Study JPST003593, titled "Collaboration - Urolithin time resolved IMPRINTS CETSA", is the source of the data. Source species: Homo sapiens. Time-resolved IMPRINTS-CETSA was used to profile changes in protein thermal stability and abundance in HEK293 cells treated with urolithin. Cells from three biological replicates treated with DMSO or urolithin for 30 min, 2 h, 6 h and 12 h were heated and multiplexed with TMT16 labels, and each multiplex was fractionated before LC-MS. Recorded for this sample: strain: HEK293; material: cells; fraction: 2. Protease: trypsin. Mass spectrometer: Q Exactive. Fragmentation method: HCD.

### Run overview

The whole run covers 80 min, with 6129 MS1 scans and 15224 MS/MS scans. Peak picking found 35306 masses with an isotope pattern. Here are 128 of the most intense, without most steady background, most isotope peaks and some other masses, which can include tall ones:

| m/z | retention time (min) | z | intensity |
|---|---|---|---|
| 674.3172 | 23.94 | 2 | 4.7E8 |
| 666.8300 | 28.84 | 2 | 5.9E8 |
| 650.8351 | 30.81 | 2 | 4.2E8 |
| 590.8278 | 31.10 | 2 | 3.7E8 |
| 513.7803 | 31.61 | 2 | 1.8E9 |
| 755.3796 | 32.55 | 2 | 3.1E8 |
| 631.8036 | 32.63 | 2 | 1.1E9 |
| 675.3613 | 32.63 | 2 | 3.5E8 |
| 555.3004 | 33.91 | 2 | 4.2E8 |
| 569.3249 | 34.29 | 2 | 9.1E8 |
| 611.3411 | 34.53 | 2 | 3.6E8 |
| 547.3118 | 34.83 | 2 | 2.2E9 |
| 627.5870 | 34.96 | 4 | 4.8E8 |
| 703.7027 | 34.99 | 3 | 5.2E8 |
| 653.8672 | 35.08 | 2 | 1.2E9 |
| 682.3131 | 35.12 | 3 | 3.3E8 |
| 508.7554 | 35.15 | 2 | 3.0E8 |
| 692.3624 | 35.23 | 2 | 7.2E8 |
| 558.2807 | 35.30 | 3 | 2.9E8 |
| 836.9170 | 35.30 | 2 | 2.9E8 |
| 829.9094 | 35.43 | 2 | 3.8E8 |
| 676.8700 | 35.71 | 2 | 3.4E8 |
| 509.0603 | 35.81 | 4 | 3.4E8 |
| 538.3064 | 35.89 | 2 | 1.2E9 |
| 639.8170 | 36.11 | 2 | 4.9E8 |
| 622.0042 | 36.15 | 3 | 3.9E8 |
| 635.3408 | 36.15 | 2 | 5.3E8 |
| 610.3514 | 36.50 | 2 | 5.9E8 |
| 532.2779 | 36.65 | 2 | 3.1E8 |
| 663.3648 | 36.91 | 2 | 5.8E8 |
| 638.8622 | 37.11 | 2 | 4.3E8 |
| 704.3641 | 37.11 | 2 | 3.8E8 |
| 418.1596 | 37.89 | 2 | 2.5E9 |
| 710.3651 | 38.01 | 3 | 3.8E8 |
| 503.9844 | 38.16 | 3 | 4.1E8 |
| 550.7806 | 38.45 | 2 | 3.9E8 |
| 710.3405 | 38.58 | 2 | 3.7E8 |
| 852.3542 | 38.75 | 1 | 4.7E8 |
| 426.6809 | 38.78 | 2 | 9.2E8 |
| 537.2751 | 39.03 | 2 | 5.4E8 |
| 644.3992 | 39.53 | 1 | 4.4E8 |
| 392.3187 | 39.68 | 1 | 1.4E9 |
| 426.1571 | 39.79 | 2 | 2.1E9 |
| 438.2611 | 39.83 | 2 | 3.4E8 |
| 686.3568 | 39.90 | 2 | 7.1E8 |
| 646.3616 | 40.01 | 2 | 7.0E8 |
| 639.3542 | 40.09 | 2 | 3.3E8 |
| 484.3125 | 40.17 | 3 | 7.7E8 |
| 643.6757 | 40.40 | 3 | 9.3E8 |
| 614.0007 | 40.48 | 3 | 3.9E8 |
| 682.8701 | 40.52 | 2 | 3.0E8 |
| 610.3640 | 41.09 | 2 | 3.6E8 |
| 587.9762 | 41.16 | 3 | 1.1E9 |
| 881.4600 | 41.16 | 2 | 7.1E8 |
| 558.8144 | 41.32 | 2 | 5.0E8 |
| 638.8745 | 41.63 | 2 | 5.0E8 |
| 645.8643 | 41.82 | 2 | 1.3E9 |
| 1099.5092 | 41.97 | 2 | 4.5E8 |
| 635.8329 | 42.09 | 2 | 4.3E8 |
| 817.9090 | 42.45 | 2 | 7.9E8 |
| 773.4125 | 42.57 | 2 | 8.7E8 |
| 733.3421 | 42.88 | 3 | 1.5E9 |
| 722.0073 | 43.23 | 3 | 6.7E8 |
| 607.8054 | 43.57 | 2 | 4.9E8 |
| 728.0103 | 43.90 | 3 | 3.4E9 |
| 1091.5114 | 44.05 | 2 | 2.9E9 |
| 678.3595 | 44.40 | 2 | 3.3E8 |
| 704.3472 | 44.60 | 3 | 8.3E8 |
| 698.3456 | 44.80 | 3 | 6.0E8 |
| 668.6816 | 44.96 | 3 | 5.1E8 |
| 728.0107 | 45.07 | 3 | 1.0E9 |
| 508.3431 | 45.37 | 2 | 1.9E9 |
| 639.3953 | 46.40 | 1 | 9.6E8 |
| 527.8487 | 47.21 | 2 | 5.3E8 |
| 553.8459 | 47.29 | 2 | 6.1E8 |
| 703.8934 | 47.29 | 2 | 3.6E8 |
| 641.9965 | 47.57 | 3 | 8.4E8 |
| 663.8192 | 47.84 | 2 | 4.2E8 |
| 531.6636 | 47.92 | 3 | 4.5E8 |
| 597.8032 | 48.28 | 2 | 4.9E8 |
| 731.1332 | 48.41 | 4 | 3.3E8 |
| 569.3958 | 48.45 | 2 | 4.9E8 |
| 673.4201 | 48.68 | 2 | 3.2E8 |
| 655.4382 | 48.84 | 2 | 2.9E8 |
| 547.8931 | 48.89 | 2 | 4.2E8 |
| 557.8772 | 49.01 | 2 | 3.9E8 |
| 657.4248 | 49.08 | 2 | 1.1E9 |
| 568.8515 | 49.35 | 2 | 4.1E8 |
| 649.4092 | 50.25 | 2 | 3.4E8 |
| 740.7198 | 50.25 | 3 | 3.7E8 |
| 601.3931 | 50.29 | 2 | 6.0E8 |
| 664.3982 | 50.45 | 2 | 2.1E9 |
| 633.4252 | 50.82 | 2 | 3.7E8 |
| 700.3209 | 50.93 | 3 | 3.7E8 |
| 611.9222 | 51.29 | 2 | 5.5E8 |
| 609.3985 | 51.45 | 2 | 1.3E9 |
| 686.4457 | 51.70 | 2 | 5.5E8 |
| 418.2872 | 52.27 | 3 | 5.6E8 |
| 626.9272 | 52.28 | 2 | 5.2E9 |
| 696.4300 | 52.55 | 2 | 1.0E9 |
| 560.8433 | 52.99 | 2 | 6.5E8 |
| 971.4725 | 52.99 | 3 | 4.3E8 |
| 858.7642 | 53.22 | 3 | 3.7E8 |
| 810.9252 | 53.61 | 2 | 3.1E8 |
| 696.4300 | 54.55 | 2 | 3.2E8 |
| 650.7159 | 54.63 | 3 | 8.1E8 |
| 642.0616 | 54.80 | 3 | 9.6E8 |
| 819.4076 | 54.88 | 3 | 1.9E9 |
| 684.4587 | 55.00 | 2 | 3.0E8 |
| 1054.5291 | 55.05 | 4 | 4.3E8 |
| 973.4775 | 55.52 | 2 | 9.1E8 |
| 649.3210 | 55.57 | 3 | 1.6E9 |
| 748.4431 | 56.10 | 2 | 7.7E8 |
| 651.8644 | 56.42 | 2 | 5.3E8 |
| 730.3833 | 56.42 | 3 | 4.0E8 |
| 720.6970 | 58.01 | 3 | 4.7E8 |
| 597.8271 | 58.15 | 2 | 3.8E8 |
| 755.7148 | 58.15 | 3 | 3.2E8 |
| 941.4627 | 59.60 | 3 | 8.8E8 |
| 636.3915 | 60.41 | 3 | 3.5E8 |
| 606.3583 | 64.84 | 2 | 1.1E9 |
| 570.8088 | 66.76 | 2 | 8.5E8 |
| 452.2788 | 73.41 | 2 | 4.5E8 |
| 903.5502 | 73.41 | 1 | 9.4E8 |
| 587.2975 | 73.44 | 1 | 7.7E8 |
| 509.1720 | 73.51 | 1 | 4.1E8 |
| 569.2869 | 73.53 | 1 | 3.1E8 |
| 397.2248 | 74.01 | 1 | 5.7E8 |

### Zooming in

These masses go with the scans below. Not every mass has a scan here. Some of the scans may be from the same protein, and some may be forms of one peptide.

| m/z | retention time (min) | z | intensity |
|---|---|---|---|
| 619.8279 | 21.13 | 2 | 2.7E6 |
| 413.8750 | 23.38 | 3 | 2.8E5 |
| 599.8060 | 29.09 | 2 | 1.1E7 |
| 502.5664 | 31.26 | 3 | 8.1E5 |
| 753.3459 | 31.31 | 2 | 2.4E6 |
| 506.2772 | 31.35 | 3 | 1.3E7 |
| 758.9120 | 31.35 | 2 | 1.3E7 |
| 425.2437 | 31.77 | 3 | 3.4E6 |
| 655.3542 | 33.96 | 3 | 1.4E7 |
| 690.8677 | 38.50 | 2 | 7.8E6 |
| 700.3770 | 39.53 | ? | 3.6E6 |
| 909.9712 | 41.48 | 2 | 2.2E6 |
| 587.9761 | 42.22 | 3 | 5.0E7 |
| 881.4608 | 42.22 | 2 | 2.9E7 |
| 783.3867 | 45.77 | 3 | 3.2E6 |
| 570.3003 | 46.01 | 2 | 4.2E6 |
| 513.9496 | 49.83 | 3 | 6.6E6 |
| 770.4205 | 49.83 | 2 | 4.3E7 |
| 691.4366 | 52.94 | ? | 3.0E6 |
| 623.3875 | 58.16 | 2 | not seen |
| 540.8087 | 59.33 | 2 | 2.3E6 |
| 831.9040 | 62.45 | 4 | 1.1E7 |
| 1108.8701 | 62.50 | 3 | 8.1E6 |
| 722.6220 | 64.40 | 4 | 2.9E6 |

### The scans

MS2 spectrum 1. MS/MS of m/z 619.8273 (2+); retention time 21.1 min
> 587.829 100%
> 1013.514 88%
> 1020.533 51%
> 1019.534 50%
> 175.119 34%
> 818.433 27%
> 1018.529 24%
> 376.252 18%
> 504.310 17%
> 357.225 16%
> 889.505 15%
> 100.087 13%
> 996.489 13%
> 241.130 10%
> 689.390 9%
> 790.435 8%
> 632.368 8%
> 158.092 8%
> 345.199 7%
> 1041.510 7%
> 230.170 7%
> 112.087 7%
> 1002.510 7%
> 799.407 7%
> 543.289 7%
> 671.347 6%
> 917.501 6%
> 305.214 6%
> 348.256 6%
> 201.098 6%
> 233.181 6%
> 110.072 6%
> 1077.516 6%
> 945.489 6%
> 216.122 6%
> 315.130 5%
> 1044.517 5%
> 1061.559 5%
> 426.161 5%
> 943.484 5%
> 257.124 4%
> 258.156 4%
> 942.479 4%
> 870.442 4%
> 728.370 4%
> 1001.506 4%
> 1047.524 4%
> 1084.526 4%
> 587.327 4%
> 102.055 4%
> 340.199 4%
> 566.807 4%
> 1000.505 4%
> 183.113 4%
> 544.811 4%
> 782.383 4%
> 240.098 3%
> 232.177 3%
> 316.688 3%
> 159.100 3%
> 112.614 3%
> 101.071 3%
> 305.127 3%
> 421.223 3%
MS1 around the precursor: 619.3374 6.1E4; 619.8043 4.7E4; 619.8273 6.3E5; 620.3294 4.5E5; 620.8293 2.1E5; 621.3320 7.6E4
Fragment ions: 175.119 = y1; 421.223 = y3; 376.252 = b1; 504.310 = b2; 632.368 = b3; 689.390 = b4; 818.433 = b5; 917.501 = b6; 158.092 = y1-NH3; 258.156 = y2-CH4SO; 305.127 = y2-NH3; 357.225 = y3-CH4SO; 543.289 = y5-CH4SO; 671.347 = y6-CH4SO; 799.407 = y7-CH4SO; 348.256 = a1; 790.435 = a5; 889.505 = a6; 587.829 = parent-CH4SO^2; 101.071 = immonium Q; 102.055 = immonium E; 112.087 = immonium R-NH3; 305.214 = intact tag
Possible sequences: {"[TMTpro]-AQQGEVM[Oxidation]R": 0.99}

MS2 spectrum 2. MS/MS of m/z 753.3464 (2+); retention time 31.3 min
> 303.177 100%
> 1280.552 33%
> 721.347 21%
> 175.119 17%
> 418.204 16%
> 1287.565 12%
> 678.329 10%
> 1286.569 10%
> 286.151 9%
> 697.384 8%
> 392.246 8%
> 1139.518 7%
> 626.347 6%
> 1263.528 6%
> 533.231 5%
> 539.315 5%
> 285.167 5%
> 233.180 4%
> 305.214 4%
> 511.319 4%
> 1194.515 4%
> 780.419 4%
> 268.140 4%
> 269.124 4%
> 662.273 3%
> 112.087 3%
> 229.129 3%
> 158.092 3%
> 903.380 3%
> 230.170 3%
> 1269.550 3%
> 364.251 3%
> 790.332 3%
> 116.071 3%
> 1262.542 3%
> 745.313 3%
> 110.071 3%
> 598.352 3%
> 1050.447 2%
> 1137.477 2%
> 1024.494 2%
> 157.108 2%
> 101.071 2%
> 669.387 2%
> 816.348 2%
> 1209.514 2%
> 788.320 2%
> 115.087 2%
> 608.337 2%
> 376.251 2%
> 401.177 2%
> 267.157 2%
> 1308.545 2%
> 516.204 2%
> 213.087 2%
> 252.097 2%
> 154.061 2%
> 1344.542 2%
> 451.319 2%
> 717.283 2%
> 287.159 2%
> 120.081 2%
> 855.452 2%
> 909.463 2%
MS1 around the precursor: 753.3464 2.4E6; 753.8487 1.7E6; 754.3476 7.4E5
Fragment ions: 175.119 = y1; 303.177 = y2; 418.204 = y3; 533.231 = y4; 662.273 = y5; 392.246 = b1; 539.315 = b2; 626.347 = b3; 697.384 = b4; 157.108 = y1-H2O; 158.092 = y1-NH3; 285.167 = y2-H2O; 286.151 = y2-NH3; 401.177 = y3-NH3; 516.204 = y4-NH3; 745.313 = y6-CH4SO; 816.348 = y7-CH4SO; 903.380 = y8-CH4SO; 1050.447 = y9-CH4SO; 608.337 = b3-H2O; 780.419 = b5-CH4SO; 909.463 = b6-CH4SO; 1024.494 = b7-CH4SO; 1139.518 = b8-CH4SO; 364.251 = a1; 511.319 = a2; 598.352 = a3; 669.387 = a4; 721.347 = parent-CH4SO^2; 101.071 = immonium Q; 112.087 = immonium R-NH3; 120.081 = immonium F; 305.214 = intact tag
Possible sequences: {"[TMTpro]-SFSAM[Oxidation]EDDQR": 0.99}

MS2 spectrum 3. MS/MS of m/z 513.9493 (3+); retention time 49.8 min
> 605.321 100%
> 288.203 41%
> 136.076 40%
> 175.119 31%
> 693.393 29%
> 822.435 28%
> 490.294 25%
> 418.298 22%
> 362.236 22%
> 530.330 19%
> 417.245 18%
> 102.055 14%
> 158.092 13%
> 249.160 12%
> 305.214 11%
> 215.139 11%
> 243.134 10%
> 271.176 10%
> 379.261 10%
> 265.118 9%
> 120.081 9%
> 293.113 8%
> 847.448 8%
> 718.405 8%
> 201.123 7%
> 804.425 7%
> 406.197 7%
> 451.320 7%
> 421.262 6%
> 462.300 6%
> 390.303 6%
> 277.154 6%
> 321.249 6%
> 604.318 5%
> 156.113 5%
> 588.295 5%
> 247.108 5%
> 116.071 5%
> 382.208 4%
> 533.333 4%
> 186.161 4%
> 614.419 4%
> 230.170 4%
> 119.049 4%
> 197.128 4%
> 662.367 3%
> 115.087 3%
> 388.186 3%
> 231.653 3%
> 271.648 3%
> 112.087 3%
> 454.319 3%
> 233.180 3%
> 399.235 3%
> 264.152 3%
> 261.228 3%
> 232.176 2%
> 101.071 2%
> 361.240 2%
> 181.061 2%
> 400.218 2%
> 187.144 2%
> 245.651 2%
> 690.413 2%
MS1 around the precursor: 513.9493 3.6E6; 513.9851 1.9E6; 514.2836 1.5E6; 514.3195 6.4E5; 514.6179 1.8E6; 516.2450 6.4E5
Fragment ions: 175.119 = y1; 288.203 = y2; 417.245 = y3; 530.330 = y4; 693.393 = y5; 822.435 = y6; 362.236 = b1; 490.294 = b2; 605.321 = b3; 718.405 = b4; 847.448 = b5; 158.092 = y1-NH3; 271.176 = y2-NH3; 399.235 = y3-H2O; 400.218 = y3-NH3; 804.425 = y6-H2O; 588.295 = b3-NH3; 462.300 = a2; 690.413 = a4; 215.139 = internal IE-CO; 243.134 = internal IE; 249.160 = internal YI-CO; 265.118 = internal EY-CO; 277.154 = internal YI; 293.113 = internal EY; 388.186 = internal IEY-H2O; 406.197 = internal IEY; 101.071 = immonium Q; 102.055 = immonium E; 112.087 = immonium R-NH3; 136.076 = immonium Y; 305.214 = intact tag
Possible sequences: {"[TMTpro]-GQDIEYIEIR": 0.99}

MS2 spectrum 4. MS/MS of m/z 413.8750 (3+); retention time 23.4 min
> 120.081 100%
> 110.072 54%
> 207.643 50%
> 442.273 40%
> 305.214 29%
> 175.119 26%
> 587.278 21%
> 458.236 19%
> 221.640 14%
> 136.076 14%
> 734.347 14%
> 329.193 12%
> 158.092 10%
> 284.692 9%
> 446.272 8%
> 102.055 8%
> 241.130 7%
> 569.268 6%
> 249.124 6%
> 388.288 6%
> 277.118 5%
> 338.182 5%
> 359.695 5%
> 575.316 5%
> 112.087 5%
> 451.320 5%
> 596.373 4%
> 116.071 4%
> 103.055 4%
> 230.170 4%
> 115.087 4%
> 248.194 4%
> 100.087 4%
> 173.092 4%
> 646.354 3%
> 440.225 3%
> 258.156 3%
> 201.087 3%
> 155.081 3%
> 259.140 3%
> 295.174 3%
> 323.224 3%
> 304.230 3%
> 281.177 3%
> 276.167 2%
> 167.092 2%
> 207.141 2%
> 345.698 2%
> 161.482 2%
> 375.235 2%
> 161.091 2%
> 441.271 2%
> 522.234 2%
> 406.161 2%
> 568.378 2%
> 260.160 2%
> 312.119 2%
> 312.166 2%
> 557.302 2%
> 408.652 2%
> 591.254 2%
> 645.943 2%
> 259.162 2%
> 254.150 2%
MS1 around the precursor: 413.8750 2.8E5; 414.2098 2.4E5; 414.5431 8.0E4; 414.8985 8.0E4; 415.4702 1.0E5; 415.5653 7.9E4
Fragment ions: 175.119 = y1; 522.234 = y4; 442.273 = b1; 221.640 = b1^2; 295.174 = b2^2; 359.695 = b3^2; 158.092 = y1-NH3; 258.156 = y2-CH4SO; 329.193 = y3-CH4SO; 458.236 = y4-CH4SO; 587.278 = y5-CH4SO; 734.347 = y6-CH4SO; 173.092 = internal EA-CO; 201.087 = internal EA; 249.124 = internal FE-CO; 277.118 = internal FE; 406.161 = internal FEE; 102.055 = immonium E; 110.072 = immonium H; 112.087 = immonium R-NH3; 120.081 = immonium F; 305.214 = intact tag
Possible sequences: {"[TMTpro]-HFEEAM[Oxidation]R": 0.80}

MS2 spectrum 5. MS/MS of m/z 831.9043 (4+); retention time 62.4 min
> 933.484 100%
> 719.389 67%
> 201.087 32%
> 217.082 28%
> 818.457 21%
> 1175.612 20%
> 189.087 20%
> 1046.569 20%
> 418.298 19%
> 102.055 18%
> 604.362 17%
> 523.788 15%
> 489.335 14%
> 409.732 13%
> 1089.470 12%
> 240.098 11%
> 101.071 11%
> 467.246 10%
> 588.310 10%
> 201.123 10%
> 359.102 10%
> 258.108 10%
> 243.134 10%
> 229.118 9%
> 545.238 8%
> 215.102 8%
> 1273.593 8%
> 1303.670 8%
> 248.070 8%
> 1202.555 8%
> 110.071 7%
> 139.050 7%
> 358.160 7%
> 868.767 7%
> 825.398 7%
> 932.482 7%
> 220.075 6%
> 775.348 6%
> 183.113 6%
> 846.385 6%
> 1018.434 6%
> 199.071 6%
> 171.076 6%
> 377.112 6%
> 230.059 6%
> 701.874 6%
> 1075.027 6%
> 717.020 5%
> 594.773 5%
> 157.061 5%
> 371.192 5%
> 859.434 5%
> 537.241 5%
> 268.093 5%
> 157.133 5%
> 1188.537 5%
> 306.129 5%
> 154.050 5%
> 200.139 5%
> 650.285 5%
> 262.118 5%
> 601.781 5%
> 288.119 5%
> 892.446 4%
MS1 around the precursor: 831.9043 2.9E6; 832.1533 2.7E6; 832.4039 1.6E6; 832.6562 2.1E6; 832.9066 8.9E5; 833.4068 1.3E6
Fragment ions: 306.129 = y3; 650.285 = y6; 418.298 = b1; 489.335 = b2; 604.362 = b3; 719.389 = b4; 818.457 = b5; 933.484 = b6; 1046.569 = b7; 1175.612 = b8; 1303.670 = b9; 1075.027 = b17^2; 717.020 = b17^3; 868.767 = b22^3; 892.446 = b23^3; 201.087 = y2-H2O; 288.119 = y3-H2O; 189.087 = internal SE-CO; 199.071 = internal SE-H2O; 201.123 = internal DL-CO; 215.102 = internal DV; 217.082 = internal SE; 220.075 = internal C[Carbamidomethyl]S-CO; 229.118 = internal DL; 230.059 = internal C[Carbamidomethyl]S-H2O; 240.098 = internal EQ-H2O; 243.134 = internal LE; 248.070 = internal C[Carbamidomethyl]S; 258.108 = internal EQ; 358.160 = internal DLE; 359.102 = internal C[Carbamidomethyl]SE-H2O; 371.192 = internal LEQ; 377.112 = internal C[Carbamidomethyl]SE; 101.071 = immonium Q; 102.055 = immonium E; 110.071 = immonium H
Possible sequences: {"[TMTpro]-LADDVDLEQVANETHGHVGADLAALC[Carbamidomethyl]SEA": 0.90}

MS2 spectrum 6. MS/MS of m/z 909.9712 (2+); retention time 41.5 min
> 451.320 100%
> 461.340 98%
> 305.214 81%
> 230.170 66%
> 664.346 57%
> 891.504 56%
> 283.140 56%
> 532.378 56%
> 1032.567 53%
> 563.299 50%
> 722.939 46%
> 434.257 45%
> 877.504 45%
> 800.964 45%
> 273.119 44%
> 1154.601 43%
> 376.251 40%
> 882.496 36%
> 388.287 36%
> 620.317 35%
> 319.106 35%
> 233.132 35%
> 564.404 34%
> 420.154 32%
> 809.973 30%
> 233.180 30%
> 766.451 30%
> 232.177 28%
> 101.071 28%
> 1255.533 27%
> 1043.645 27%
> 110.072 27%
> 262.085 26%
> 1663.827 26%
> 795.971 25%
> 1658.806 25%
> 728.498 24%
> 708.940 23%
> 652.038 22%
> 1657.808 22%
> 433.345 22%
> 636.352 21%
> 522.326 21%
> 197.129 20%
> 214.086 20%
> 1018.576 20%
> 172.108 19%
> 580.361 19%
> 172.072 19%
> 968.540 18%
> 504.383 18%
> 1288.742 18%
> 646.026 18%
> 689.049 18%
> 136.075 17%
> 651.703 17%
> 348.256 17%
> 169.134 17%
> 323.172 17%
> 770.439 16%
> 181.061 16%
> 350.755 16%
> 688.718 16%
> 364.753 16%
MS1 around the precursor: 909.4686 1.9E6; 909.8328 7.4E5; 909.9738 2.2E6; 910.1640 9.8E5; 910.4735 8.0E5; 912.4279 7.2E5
Fragment ions: 451.320 = y1; 564.404 = y2; 376.251 = b1; 620.317 = b3; 1255.533 = b8; 348.256 = a1; 136.075 = immonium Y; 305.214 = intact tag
Possible sequences: {"[TMTpro]-AEDGE[Carbamidomethyl]NYDIK[TMTpro]": 0.25, "[TMTpro]-AEDGENYD[Carbamidomethyl]IK[TMTpro]": 0.10}
These differ only in where the modification sits.

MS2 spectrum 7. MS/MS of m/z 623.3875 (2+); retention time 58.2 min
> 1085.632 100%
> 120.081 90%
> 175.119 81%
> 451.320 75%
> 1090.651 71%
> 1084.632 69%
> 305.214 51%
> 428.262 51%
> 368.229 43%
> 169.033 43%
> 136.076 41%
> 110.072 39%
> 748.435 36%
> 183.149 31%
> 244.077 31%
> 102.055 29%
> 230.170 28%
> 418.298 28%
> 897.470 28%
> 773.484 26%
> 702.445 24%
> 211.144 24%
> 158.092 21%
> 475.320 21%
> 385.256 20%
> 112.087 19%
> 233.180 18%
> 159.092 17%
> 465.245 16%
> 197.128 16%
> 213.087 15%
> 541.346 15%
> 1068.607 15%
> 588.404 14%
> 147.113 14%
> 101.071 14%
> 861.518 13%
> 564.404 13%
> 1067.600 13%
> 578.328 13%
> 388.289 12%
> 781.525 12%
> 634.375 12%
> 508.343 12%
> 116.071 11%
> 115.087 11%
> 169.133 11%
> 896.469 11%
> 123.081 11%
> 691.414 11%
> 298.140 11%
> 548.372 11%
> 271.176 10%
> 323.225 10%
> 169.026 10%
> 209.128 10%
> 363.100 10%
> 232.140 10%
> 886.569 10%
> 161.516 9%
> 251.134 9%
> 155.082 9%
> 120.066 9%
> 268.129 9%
Fragment ions: 175.119 = y1; 385.256 = y3; 781.525 = y7; 465.245 = b1; 578.328 = b2; 691.414 = b3; 748.435 = b4; 861.518 = b5; 158.092 = y1-NH3; 271.176 = y2-NH3; 368.229 = y3-NH3; 112.087 = immonium R-NH3; 305.214 = intact tag
Possible sequences: {"[TMTpro]-C[Carbamidomethyl]LLGLPLR": 0.99}

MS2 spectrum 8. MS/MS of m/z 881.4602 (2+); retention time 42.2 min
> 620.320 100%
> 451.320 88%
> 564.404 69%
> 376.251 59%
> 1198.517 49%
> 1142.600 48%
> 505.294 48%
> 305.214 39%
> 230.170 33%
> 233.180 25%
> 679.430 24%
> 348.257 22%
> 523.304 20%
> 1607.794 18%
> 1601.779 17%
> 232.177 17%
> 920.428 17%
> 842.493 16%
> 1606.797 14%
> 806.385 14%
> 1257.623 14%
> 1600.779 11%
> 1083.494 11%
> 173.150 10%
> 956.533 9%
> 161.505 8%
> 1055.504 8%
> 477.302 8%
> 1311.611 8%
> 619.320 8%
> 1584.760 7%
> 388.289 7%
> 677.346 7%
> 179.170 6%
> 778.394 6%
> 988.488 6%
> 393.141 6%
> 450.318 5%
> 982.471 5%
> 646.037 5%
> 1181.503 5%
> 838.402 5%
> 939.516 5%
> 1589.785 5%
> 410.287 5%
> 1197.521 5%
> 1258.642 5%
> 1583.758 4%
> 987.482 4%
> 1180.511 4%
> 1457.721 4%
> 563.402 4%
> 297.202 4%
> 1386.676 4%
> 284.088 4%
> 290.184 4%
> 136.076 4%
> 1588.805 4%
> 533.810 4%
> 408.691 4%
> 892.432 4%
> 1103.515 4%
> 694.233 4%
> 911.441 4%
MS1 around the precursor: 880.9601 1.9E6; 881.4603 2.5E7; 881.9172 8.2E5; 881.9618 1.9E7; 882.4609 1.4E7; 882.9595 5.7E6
Fragment ions: 451.320 = y1; 564.404 = y2; 679.430 = y3; 842.493 = y4; 956.533 = y5; 1142.600 = y7; 1257.623 = y8; 1386.676 = y9; 376.251 = b1; 505.294 = b2; 620.320 = b3; 677.346 = b4; 806.385 = b5; 920.428 = b6; 1083.494 = b7; 1198.517 = b8; 1311.611 = b9; 939.516 = y5-NH3; 1180.511 = b8-H2O; 348.257 = a1; 477.302 = a2; 778.394 = a5; 892.432 = a6; 393.141 = internal NYD; 136.076 = immonium Y; 305.214 = intact tag
Possible sequences: {"[TMTpro]-AEDGENYDIK[TMTpro]": 0.99}

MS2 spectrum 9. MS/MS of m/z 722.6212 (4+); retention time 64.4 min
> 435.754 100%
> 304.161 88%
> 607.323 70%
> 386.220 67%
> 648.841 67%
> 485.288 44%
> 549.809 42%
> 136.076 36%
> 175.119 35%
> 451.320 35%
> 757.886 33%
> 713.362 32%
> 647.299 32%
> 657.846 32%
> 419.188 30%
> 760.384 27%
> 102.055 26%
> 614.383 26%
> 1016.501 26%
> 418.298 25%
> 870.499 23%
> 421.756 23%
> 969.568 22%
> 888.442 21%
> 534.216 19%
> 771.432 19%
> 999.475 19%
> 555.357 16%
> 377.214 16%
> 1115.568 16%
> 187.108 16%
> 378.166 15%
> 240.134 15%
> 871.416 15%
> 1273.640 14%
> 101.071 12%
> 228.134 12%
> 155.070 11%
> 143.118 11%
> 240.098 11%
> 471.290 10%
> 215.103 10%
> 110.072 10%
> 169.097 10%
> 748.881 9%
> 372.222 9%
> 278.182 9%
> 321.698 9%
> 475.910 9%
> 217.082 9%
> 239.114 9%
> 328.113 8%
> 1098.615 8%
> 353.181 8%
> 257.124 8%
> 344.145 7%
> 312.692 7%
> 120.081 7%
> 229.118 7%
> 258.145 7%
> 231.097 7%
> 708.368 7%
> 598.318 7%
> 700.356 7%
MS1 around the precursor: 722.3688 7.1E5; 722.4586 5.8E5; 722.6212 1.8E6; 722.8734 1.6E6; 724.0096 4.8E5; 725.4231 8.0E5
Fragment ions: 175.119 = y1; 304.161 = y2; 419.188 = y3; 534.216 = y4; 647.299 = y5; 760.384 = y6; 888.442 = y7; 1016.501 = y8; 1115.568 = y9; 1273.640 = y11; 418.298 = b1; 555.357 = b2; 278.182 = b2^2; 321.698 = b3^2; 771.432 = b4; 386.220 = b4^2; 870.499 = b5; 435.754 = b5^2; 969.568 = b6; 485.288 = b6^2; 1098.615 = b7; 549.809 = b7^2; 607.323 = b8^2; 657.846 = b9^2; 757.886 = b11^2; 871.416 = y7-NH3; 999.475 = y8-NH3; 312.692 = b3-H2O^2; 377.214 = b4-H2O^2; 598.318 = b8-H2O^2; 648.841 = b9-H2O^2; 713.362 = b10-H2O^2; 748.881 = b11-H2O^2; 169.097 = internal VS-H2O; 187.108 = internal VS; 217.082 = internal SE; 228.134 = internal VQ; 229.118 = internal EV; 231.097 = internal TE; 240.134 = internal AVS-H2O; 257.124 = internal QQ; 258.145 = internal AVS; 344.145 = internal VED; 101.071 = immonium Q; 102.055 = immonium E; 110.072 = immonium H
Possible sequences: {"[TMTpro]-IHSEVVEDTEAVSAVQQLLDDER isolated at M+1": 0.99}

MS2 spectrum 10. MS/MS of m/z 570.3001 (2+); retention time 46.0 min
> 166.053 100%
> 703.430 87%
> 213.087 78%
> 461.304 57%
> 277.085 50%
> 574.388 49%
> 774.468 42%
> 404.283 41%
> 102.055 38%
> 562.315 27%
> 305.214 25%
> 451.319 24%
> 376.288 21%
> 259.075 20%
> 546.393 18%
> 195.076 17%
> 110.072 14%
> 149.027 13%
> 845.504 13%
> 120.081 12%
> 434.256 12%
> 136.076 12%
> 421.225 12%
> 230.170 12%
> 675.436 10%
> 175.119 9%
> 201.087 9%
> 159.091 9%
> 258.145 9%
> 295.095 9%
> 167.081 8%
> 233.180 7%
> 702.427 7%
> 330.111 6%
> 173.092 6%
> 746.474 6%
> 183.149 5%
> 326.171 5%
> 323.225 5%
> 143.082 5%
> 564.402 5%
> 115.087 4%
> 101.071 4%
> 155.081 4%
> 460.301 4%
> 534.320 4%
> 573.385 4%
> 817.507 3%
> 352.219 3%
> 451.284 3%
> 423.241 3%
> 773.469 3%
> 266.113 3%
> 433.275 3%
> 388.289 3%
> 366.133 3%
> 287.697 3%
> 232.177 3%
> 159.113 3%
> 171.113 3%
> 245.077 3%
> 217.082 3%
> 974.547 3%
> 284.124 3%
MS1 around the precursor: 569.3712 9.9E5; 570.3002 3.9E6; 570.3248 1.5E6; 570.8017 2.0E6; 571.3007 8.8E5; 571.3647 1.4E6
Fragment ions: 166.053 = y1; 295.095 = y2; 366.133 = y3; 404.283 = b1; 461.304 = b2; 574.388 = b3; 703.430 = b4; 774.468 = b5; 845.504 = b6; 974.547 = b7; 277.085 = y2-H2O; 376.288 = a1; 546.393 = a3; 675.436 = a4; 746.474 = a5; 817.507 = a6; 115.087 = internal AA-CO; 143.082 = internal AA; 171.113 = internal GI; 173.092 = internal EA-CO; 201.087 = internal EA; 102.055 = immonium E; 305.214 = intact tag
Possible sequences: {"[TMTpro]-VGIEAAEM[Oxidation]": 0.99}

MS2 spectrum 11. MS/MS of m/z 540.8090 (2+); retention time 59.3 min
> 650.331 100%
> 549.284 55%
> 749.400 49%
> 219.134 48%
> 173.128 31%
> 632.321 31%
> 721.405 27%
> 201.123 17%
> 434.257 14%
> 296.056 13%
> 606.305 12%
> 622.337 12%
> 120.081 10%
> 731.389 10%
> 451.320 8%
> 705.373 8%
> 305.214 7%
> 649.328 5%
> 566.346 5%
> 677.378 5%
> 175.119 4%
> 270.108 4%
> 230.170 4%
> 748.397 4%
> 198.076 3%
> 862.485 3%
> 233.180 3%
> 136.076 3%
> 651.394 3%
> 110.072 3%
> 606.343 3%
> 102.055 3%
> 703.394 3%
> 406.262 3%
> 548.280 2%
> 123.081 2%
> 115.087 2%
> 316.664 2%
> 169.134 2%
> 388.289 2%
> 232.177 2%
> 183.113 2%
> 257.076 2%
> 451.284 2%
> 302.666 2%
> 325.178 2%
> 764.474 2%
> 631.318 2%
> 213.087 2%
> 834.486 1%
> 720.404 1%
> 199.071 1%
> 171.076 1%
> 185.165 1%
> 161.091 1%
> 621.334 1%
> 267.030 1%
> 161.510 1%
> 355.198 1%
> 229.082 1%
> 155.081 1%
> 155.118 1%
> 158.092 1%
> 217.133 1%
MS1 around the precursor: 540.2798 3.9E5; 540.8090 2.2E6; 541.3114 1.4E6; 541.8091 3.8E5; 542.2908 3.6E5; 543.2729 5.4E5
Fragment ions: 219.134 = y2; 434.257 = b1; 549.284 = b2; 650.331 = b3; 749.400 = b4; 862.485 = b5; 201.123 = y2-H2O; 632.321 = b3-H2O; 731.389 = b4-H2O; 406.262 = a1; 622.337 = a3; 721.405 = a4; 834.486 = a5; 102.055 = immonium E; 305.214 = intact tag
Possible sequences: {"[TMTpro]-EDTVISI": 0.80, "[TMTpro]-EDTVISL": 0.05}
The sequence fits with Ile and with Leu.

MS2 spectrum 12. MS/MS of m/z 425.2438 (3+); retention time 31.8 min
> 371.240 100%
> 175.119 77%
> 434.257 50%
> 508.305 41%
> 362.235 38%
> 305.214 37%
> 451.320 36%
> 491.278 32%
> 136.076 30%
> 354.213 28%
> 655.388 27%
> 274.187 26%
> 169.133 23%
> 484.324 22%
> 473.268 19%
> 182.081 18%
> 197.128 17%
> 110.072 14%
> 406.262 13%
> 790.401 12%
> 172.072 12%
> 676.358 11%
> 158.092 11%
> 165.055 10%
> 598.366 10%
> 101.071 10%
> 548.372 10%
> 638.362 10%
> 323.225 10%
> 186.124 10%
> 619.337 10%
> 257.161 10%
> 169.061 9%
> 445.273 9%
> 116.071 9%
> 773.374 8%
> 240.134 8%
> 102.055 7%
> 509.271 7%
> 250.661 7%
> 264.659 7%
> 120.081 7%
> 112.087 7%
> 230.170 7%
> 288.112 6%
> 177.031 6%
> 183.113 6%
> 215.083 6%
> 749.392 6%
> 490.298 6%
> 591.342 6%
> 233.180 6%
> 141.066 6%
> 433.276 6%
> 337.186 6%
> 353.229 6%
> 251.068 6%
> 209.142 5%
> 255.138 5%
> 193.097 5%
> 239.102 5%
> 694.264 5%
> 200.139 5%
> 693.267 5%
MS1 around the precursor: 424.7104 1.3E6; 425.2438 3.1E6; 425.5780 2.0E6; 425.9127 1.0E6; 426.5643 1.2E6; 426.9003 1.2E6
Fragment ions: 175.119 = y1; 274.187 = y2; 371.240 = y3; 186.124 = y3^2; 484.324 = y4; 598.366 = y5; 655.388 = y6; 434.257 = b1; 491.278 = b2; 619.337 = b3; 676.358 = b4; 790.401 = b5; 158.092 = y1-NH3; 257.161 = y2-NH3; 353.229 = y3-H2O; 354.213 = y3-NH3; 638.362 = y6-NH3; 473.268 = b2-H2O; 773.374 = b5-NH3; 406.262 = a1; 591.342 = a3; 169.133 = internal PV-CO; 172.072 = internal GN; 197.128 = internal PV; 101.071 = immonium Q; 102.055 = immonium E; 112.087 = immonium R-NH3; 305.214 = intact tag
Possible sequences: {"[TMTpro]-EGQGNLPVR": 0.99}

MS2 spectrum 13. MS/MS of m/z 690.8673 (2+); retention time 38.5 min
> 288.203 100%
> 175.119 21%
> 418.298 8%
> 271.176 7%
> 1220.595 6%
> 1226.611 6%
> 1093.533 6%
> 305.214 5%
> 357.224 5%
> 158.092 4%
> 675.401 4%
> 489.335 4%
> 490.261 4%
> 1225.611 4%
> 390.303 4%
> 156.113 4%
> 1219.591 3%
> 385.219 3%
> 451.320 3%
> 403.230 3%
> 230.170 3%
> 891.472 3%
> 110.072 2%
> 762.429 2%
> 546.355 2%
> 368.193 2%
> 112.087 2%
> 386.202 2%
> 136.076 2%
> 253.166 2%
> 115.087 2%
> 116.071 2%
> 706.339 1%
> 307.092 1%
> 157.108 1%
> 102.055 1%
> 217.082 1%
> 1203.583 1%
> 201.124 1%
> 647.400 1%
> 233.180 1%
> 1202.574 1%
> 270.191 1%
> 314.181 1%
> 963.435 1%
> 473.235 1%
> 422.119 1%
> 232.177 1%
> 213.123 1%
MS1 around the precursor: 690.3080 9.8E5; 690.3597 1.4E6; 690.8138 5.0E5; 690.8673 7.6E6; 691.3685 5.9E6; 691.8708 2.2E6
Fragment ions: 175.119 = y1; 288.203 = y2; 403.230 = y3; 490.261 = y4; 706.339 = y6; 963.435 = y9; 418.298 = b1; 489.335 = b2; 546.355 = b3; 675.401 = b4; 762.429 = b5; 891.472 = b6; 1093.533 = b8; 157.108 = y1-H2O; 158.092 = y1-NH3; 270.191 = y2-H2O; 271.176 = y2-NH3; 385.219 = y3-H2O; 386.202 = y3-NH3; 473.235 = y4-NH3; 390.303 = a1; 647.400 = a4; 217.082 = internal ES; 102.055 = immonium E; 112.087 = immonium R-NH3; 305.214 = intact tag
Possible sequences: {"[TMTpro]-LAGESESN[Deamidated]LR": 0.99}

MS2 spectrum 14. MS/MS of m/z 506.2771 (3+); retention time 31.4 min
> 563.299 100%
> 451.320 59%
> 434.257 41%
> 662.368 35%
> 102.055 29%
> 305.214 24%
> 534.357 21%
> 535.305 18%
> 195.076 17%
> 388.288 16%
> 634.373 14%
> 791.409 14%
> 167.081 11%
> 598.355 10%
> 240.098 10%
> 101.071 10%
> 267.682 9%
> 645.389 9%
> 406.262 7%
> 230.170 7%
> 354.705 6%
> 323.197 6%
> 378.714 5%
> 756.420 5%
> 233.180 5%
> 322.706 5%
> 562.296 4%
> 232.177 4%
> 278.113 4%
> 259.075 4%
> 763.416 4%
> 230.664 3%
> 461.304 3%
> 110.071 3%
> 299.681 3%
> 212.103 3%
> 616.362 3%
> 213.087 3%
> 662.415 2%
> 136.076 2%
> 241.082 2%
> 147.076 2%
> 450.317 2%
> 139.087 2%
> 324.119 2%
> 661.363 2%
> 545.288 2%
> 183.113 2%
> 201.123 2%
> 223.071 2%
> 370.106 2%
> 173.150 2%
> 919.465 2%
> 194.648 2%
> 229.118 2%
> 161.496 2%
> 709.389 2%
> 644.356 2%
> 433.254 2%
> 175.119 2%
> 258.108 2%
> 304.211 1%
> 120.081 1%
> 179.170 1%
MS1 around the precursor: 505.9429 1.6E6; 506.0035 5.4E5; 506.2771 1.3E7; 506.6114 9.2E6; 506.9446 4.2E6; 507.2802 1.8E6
Fragment ions: 451.320 = y1; 598.355 = y2; 299.681 = y2^2; 434.257 = b1; 563.299 = b2; 662.368 = b3; 791.409 = b4; 919.465 = b5; 534.357 = y2-CH4SO; 267.682 = y2-CH4SO^2; 662.415 = y3-CH4SO; 709.389 = y3-NH3; 545.288 = b2-H2O; 644.356 = b3-H2O; 406.262 = a1; 535.305 = a2; 634.373 = a3; 763.416 = a4; 201.123 = internal EV-CO; 229.118 = internal EV; 240.098 = internal EQ-H2O; 258.108 = internal EQ; 101.071 = immonium Q; 102.055 = immonium E; 305.214 = intact tag
Possible sequences: {"[TMTpro]-EEVEQM[Oxidation]K[TMTpro]": 0.99}

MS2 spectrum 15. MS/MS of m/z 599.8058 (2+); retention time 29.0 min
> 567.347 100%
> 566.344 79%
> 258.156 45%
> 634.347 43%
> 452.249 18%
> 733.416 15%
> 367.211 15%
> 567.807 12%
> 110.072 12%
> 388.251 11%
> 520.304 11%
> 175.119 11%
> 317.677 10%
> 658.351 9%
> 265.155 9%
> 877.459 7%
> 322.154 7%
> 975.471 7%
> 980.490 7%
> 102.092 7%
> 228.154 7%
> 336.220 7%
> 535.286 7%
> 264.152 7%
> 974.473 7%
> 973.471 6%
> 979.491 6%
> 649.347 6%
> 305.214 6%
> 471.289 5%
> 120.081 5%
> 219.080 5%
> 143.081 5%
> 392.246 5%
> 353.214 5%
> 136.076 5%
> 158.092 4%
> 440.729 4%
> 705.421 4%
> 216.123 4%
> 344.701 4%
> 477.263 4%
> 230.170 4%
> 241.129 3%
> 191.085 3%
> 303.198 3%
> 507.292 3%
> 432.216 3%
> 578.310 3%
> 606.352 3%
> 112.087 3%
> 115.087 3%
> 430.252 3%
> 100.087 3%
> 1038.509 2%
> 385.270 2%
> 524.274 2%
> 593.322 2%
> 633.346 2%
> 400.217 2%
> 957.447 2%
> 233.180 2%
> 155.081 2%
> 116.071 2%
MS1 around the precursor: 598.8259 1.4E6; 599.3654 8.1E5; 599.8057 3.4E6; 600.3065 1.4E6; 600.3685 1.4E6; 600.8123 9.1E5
Fragment ions: 175.119 = y1; 322.154 = y2; 477.263 = b2; 578.310 = b3; 649.347 = b4; 877.459 = b6; 158.092 = y1-NH3; 258.156 = y2-CH4SO; 658.351 = y6-CH4SO; 567.807 = parent-CH4SO^2; 112.087 = immonium R-NH3; 305.214 = intact tag
Possible sequences: {"[TMTpro]-GDTALDM[Oxidation]R": 0.90}

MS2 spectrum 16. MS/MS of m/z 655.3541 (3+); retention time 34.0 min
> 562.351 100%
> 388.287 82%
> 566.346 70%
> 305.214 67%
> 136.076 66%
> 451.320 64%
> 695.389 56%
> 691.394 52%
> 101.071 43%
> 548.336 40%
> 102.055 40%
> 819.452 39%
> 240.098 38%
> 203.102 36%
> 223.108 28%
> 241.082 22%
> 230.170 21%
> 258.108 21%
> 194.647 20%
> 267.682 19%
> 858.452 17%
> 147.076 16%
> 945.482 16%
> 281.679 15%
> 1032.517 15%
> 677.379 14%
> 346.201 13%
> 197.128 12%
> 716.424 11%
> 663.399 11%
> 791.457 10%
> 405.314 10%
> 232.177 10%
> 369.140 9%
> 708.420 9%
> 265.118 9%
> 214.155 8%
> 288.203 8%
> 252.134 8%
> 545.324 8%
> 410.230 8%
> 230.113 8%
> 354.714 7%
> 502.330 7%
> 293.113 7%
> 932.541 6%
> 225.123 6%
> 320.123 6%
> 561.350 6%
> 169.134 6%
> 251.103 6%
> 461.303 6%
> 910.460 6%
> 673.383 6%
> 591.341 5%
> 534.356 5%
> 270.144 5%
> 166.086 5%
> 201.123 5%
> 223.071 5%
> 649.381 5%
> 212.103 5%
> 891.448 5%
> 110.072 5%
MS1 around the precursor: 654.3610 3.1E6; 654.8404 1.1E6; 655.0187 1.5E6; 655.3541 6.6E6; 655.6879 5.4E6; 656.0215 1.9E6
Fragment ions: 451.320 = y1; 566.346 = y2; 695.389 = y3; 858.452 = y4; 945.482 = y5; 1032.517 = y6; 562.351 = b2; 281.679 = b2^2; 691.394 = b3; 346.201 = b3^2; 819.452 = b4; 410.230 = b4^2; 932.541 = b5; 548.336 = y2-H2O; 677.379 = y3-H2O; 545.324 = b2-NH3; 673.383 = b3-H2O; 405.314 = a1; 534.356 = a2; 663.399 = a3; 791.457 = a4; 201.123 = internal LS; 223.108 = internal SY-CO; 230.113 = internal EQ-CO; 240.098 = internal EQ-H2O; 251.103 = internal SY; 258.108 = internal EQ; 265.118 = internal YE-CO; 293.113 = internal YE; 101.071 = immonium Q; 102.055 = immonium E; 136.076 = immonium Y; 305.214 = intact tag
Possible sequences: {"K[TMTpro]EEQLSSYEDK[TMTpro]": 0.90, "[TMTpro]-KEEQLSSYEDK[TMTpro]": 0.05}
These differ only in where the modification sits.

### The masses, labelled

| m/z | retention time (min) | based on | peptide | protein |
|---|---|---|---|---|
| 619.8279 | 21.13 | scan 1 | [TMTpro]-AQQGEVM[Oxidation]R | XPO5 |
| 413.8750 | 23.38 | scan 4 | [TMTpro]-HFEEAM[Oxidation]R (uncertain) | VCP, if the peptide is right |
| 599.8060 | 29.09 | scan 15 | [TMTpro]-GDTALDM[Oxidation]R | RAD50 |
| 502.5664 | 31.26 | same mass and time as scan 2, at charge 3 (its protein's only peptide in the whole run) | [TMTpro]-SFSAM[Oxidation]EDDQR | FAM111B (rests on one peptide) |
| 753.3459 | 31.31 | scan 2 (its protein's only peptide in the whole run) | [TMTpro]-SFSAM[Oxidation]EDDQR | FAM111B (rests on one peptide) |
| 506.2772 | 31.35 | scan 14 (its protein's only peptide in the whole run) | [TMTpro]-EEVEQM[Oxidation]K[TMTpro] | HSPBP1 (rests on one peptide) |
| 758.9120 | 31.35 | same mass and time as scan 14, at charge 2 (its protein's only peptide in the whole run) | [TMTpro]-EEVEQM[Oxidation]K[TMTpro] | HSPBP1 (rests on one peptide) |
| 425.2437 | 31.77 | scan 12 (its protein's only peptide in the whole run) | [TMTpro]-EGQGNLPVR | NAE1 (rests on one peptide) |
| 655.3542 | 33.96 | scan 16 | K[TMTpro]EEQLSSYEDK[TMTpro] (site uncertain) | RAD50 |
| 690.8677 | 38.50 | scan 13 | [TMTpro]-LAGESESN[Deamidated]LR | VCP |
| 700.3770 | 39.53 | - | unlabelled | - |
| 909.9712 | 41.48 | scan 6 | [TMTpro]-AEDGE[Carbamidomethyl]NYDIK[TMTpro] (only a guess) | TBCA, if the peptide is right |
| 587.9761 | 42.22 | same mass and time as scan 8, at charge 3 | [TMTpro]-AEDGENYDIK[TMTpro] | TBCA |
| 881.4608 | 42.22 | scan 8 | [TMTpro]-AEDGENYDIK[TMTpro] | TBCA |
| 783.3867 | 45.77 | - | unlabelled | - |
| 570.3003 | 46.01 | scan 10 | [TMTpro]-VGIEAAEM[Oxidation] | RTCA |
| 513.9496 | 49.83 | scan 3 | [TMTpro]-GQDIEYIEIR | RAD50 |
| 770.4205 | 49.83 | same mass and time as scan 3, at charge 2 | [TMTpro]-GQDIEYIEIR | RAD50 |
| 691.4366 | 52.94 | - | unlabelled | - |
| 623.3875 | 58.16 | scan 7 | [TMTpro]-C[Carbamidomethyl]LLGLPLR | RTCA |
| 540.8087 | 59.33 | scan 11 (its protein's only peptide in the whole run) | [TMTpro]-EDTVISI (I or L uncertain) | CTNND1 (or a close relative) (rests on one peptide) |
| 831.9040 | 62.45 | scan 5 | [TMTpro]-LADDVDLEQVANETHGHVGADLAALC[Carbamidomethyl]SEA | VCP |
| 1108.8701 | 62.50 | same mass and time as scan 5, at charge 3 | [TMTpro]-LADDVDLEQVANETHGHVGADLAALC[Carbamidomethyl]SEA | VCP |
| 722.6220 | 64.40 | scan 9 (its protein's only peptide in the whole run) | [TMTpro]-IHSEVVEDTEAVSAVQQLLDDER isolated at M+1 | SDSL (rests on one peptide) |

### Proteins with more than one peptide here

- Scans 3, 15 and 16: 3 peptides of DNA repair protein RAD50 (RAD50, Q92878). These scans cover residues 618-628, 1157-1166 and 1191-1198 of its 1312 residues.
- Scans 5 and 13: 2 peptides of Transitional endoplasmic reticulum ATPase (VCP, P55072). These scans cover residues 278-287 and 390-418 of its 806 residues. Scan 4 may belong here too.
- Scans 7 and 10: 2 peptides of RNA 3'-terminal phosphate cyclase (RTCA, O00442). These scans cover residues 28-35 and 273-280 of its 366 residues.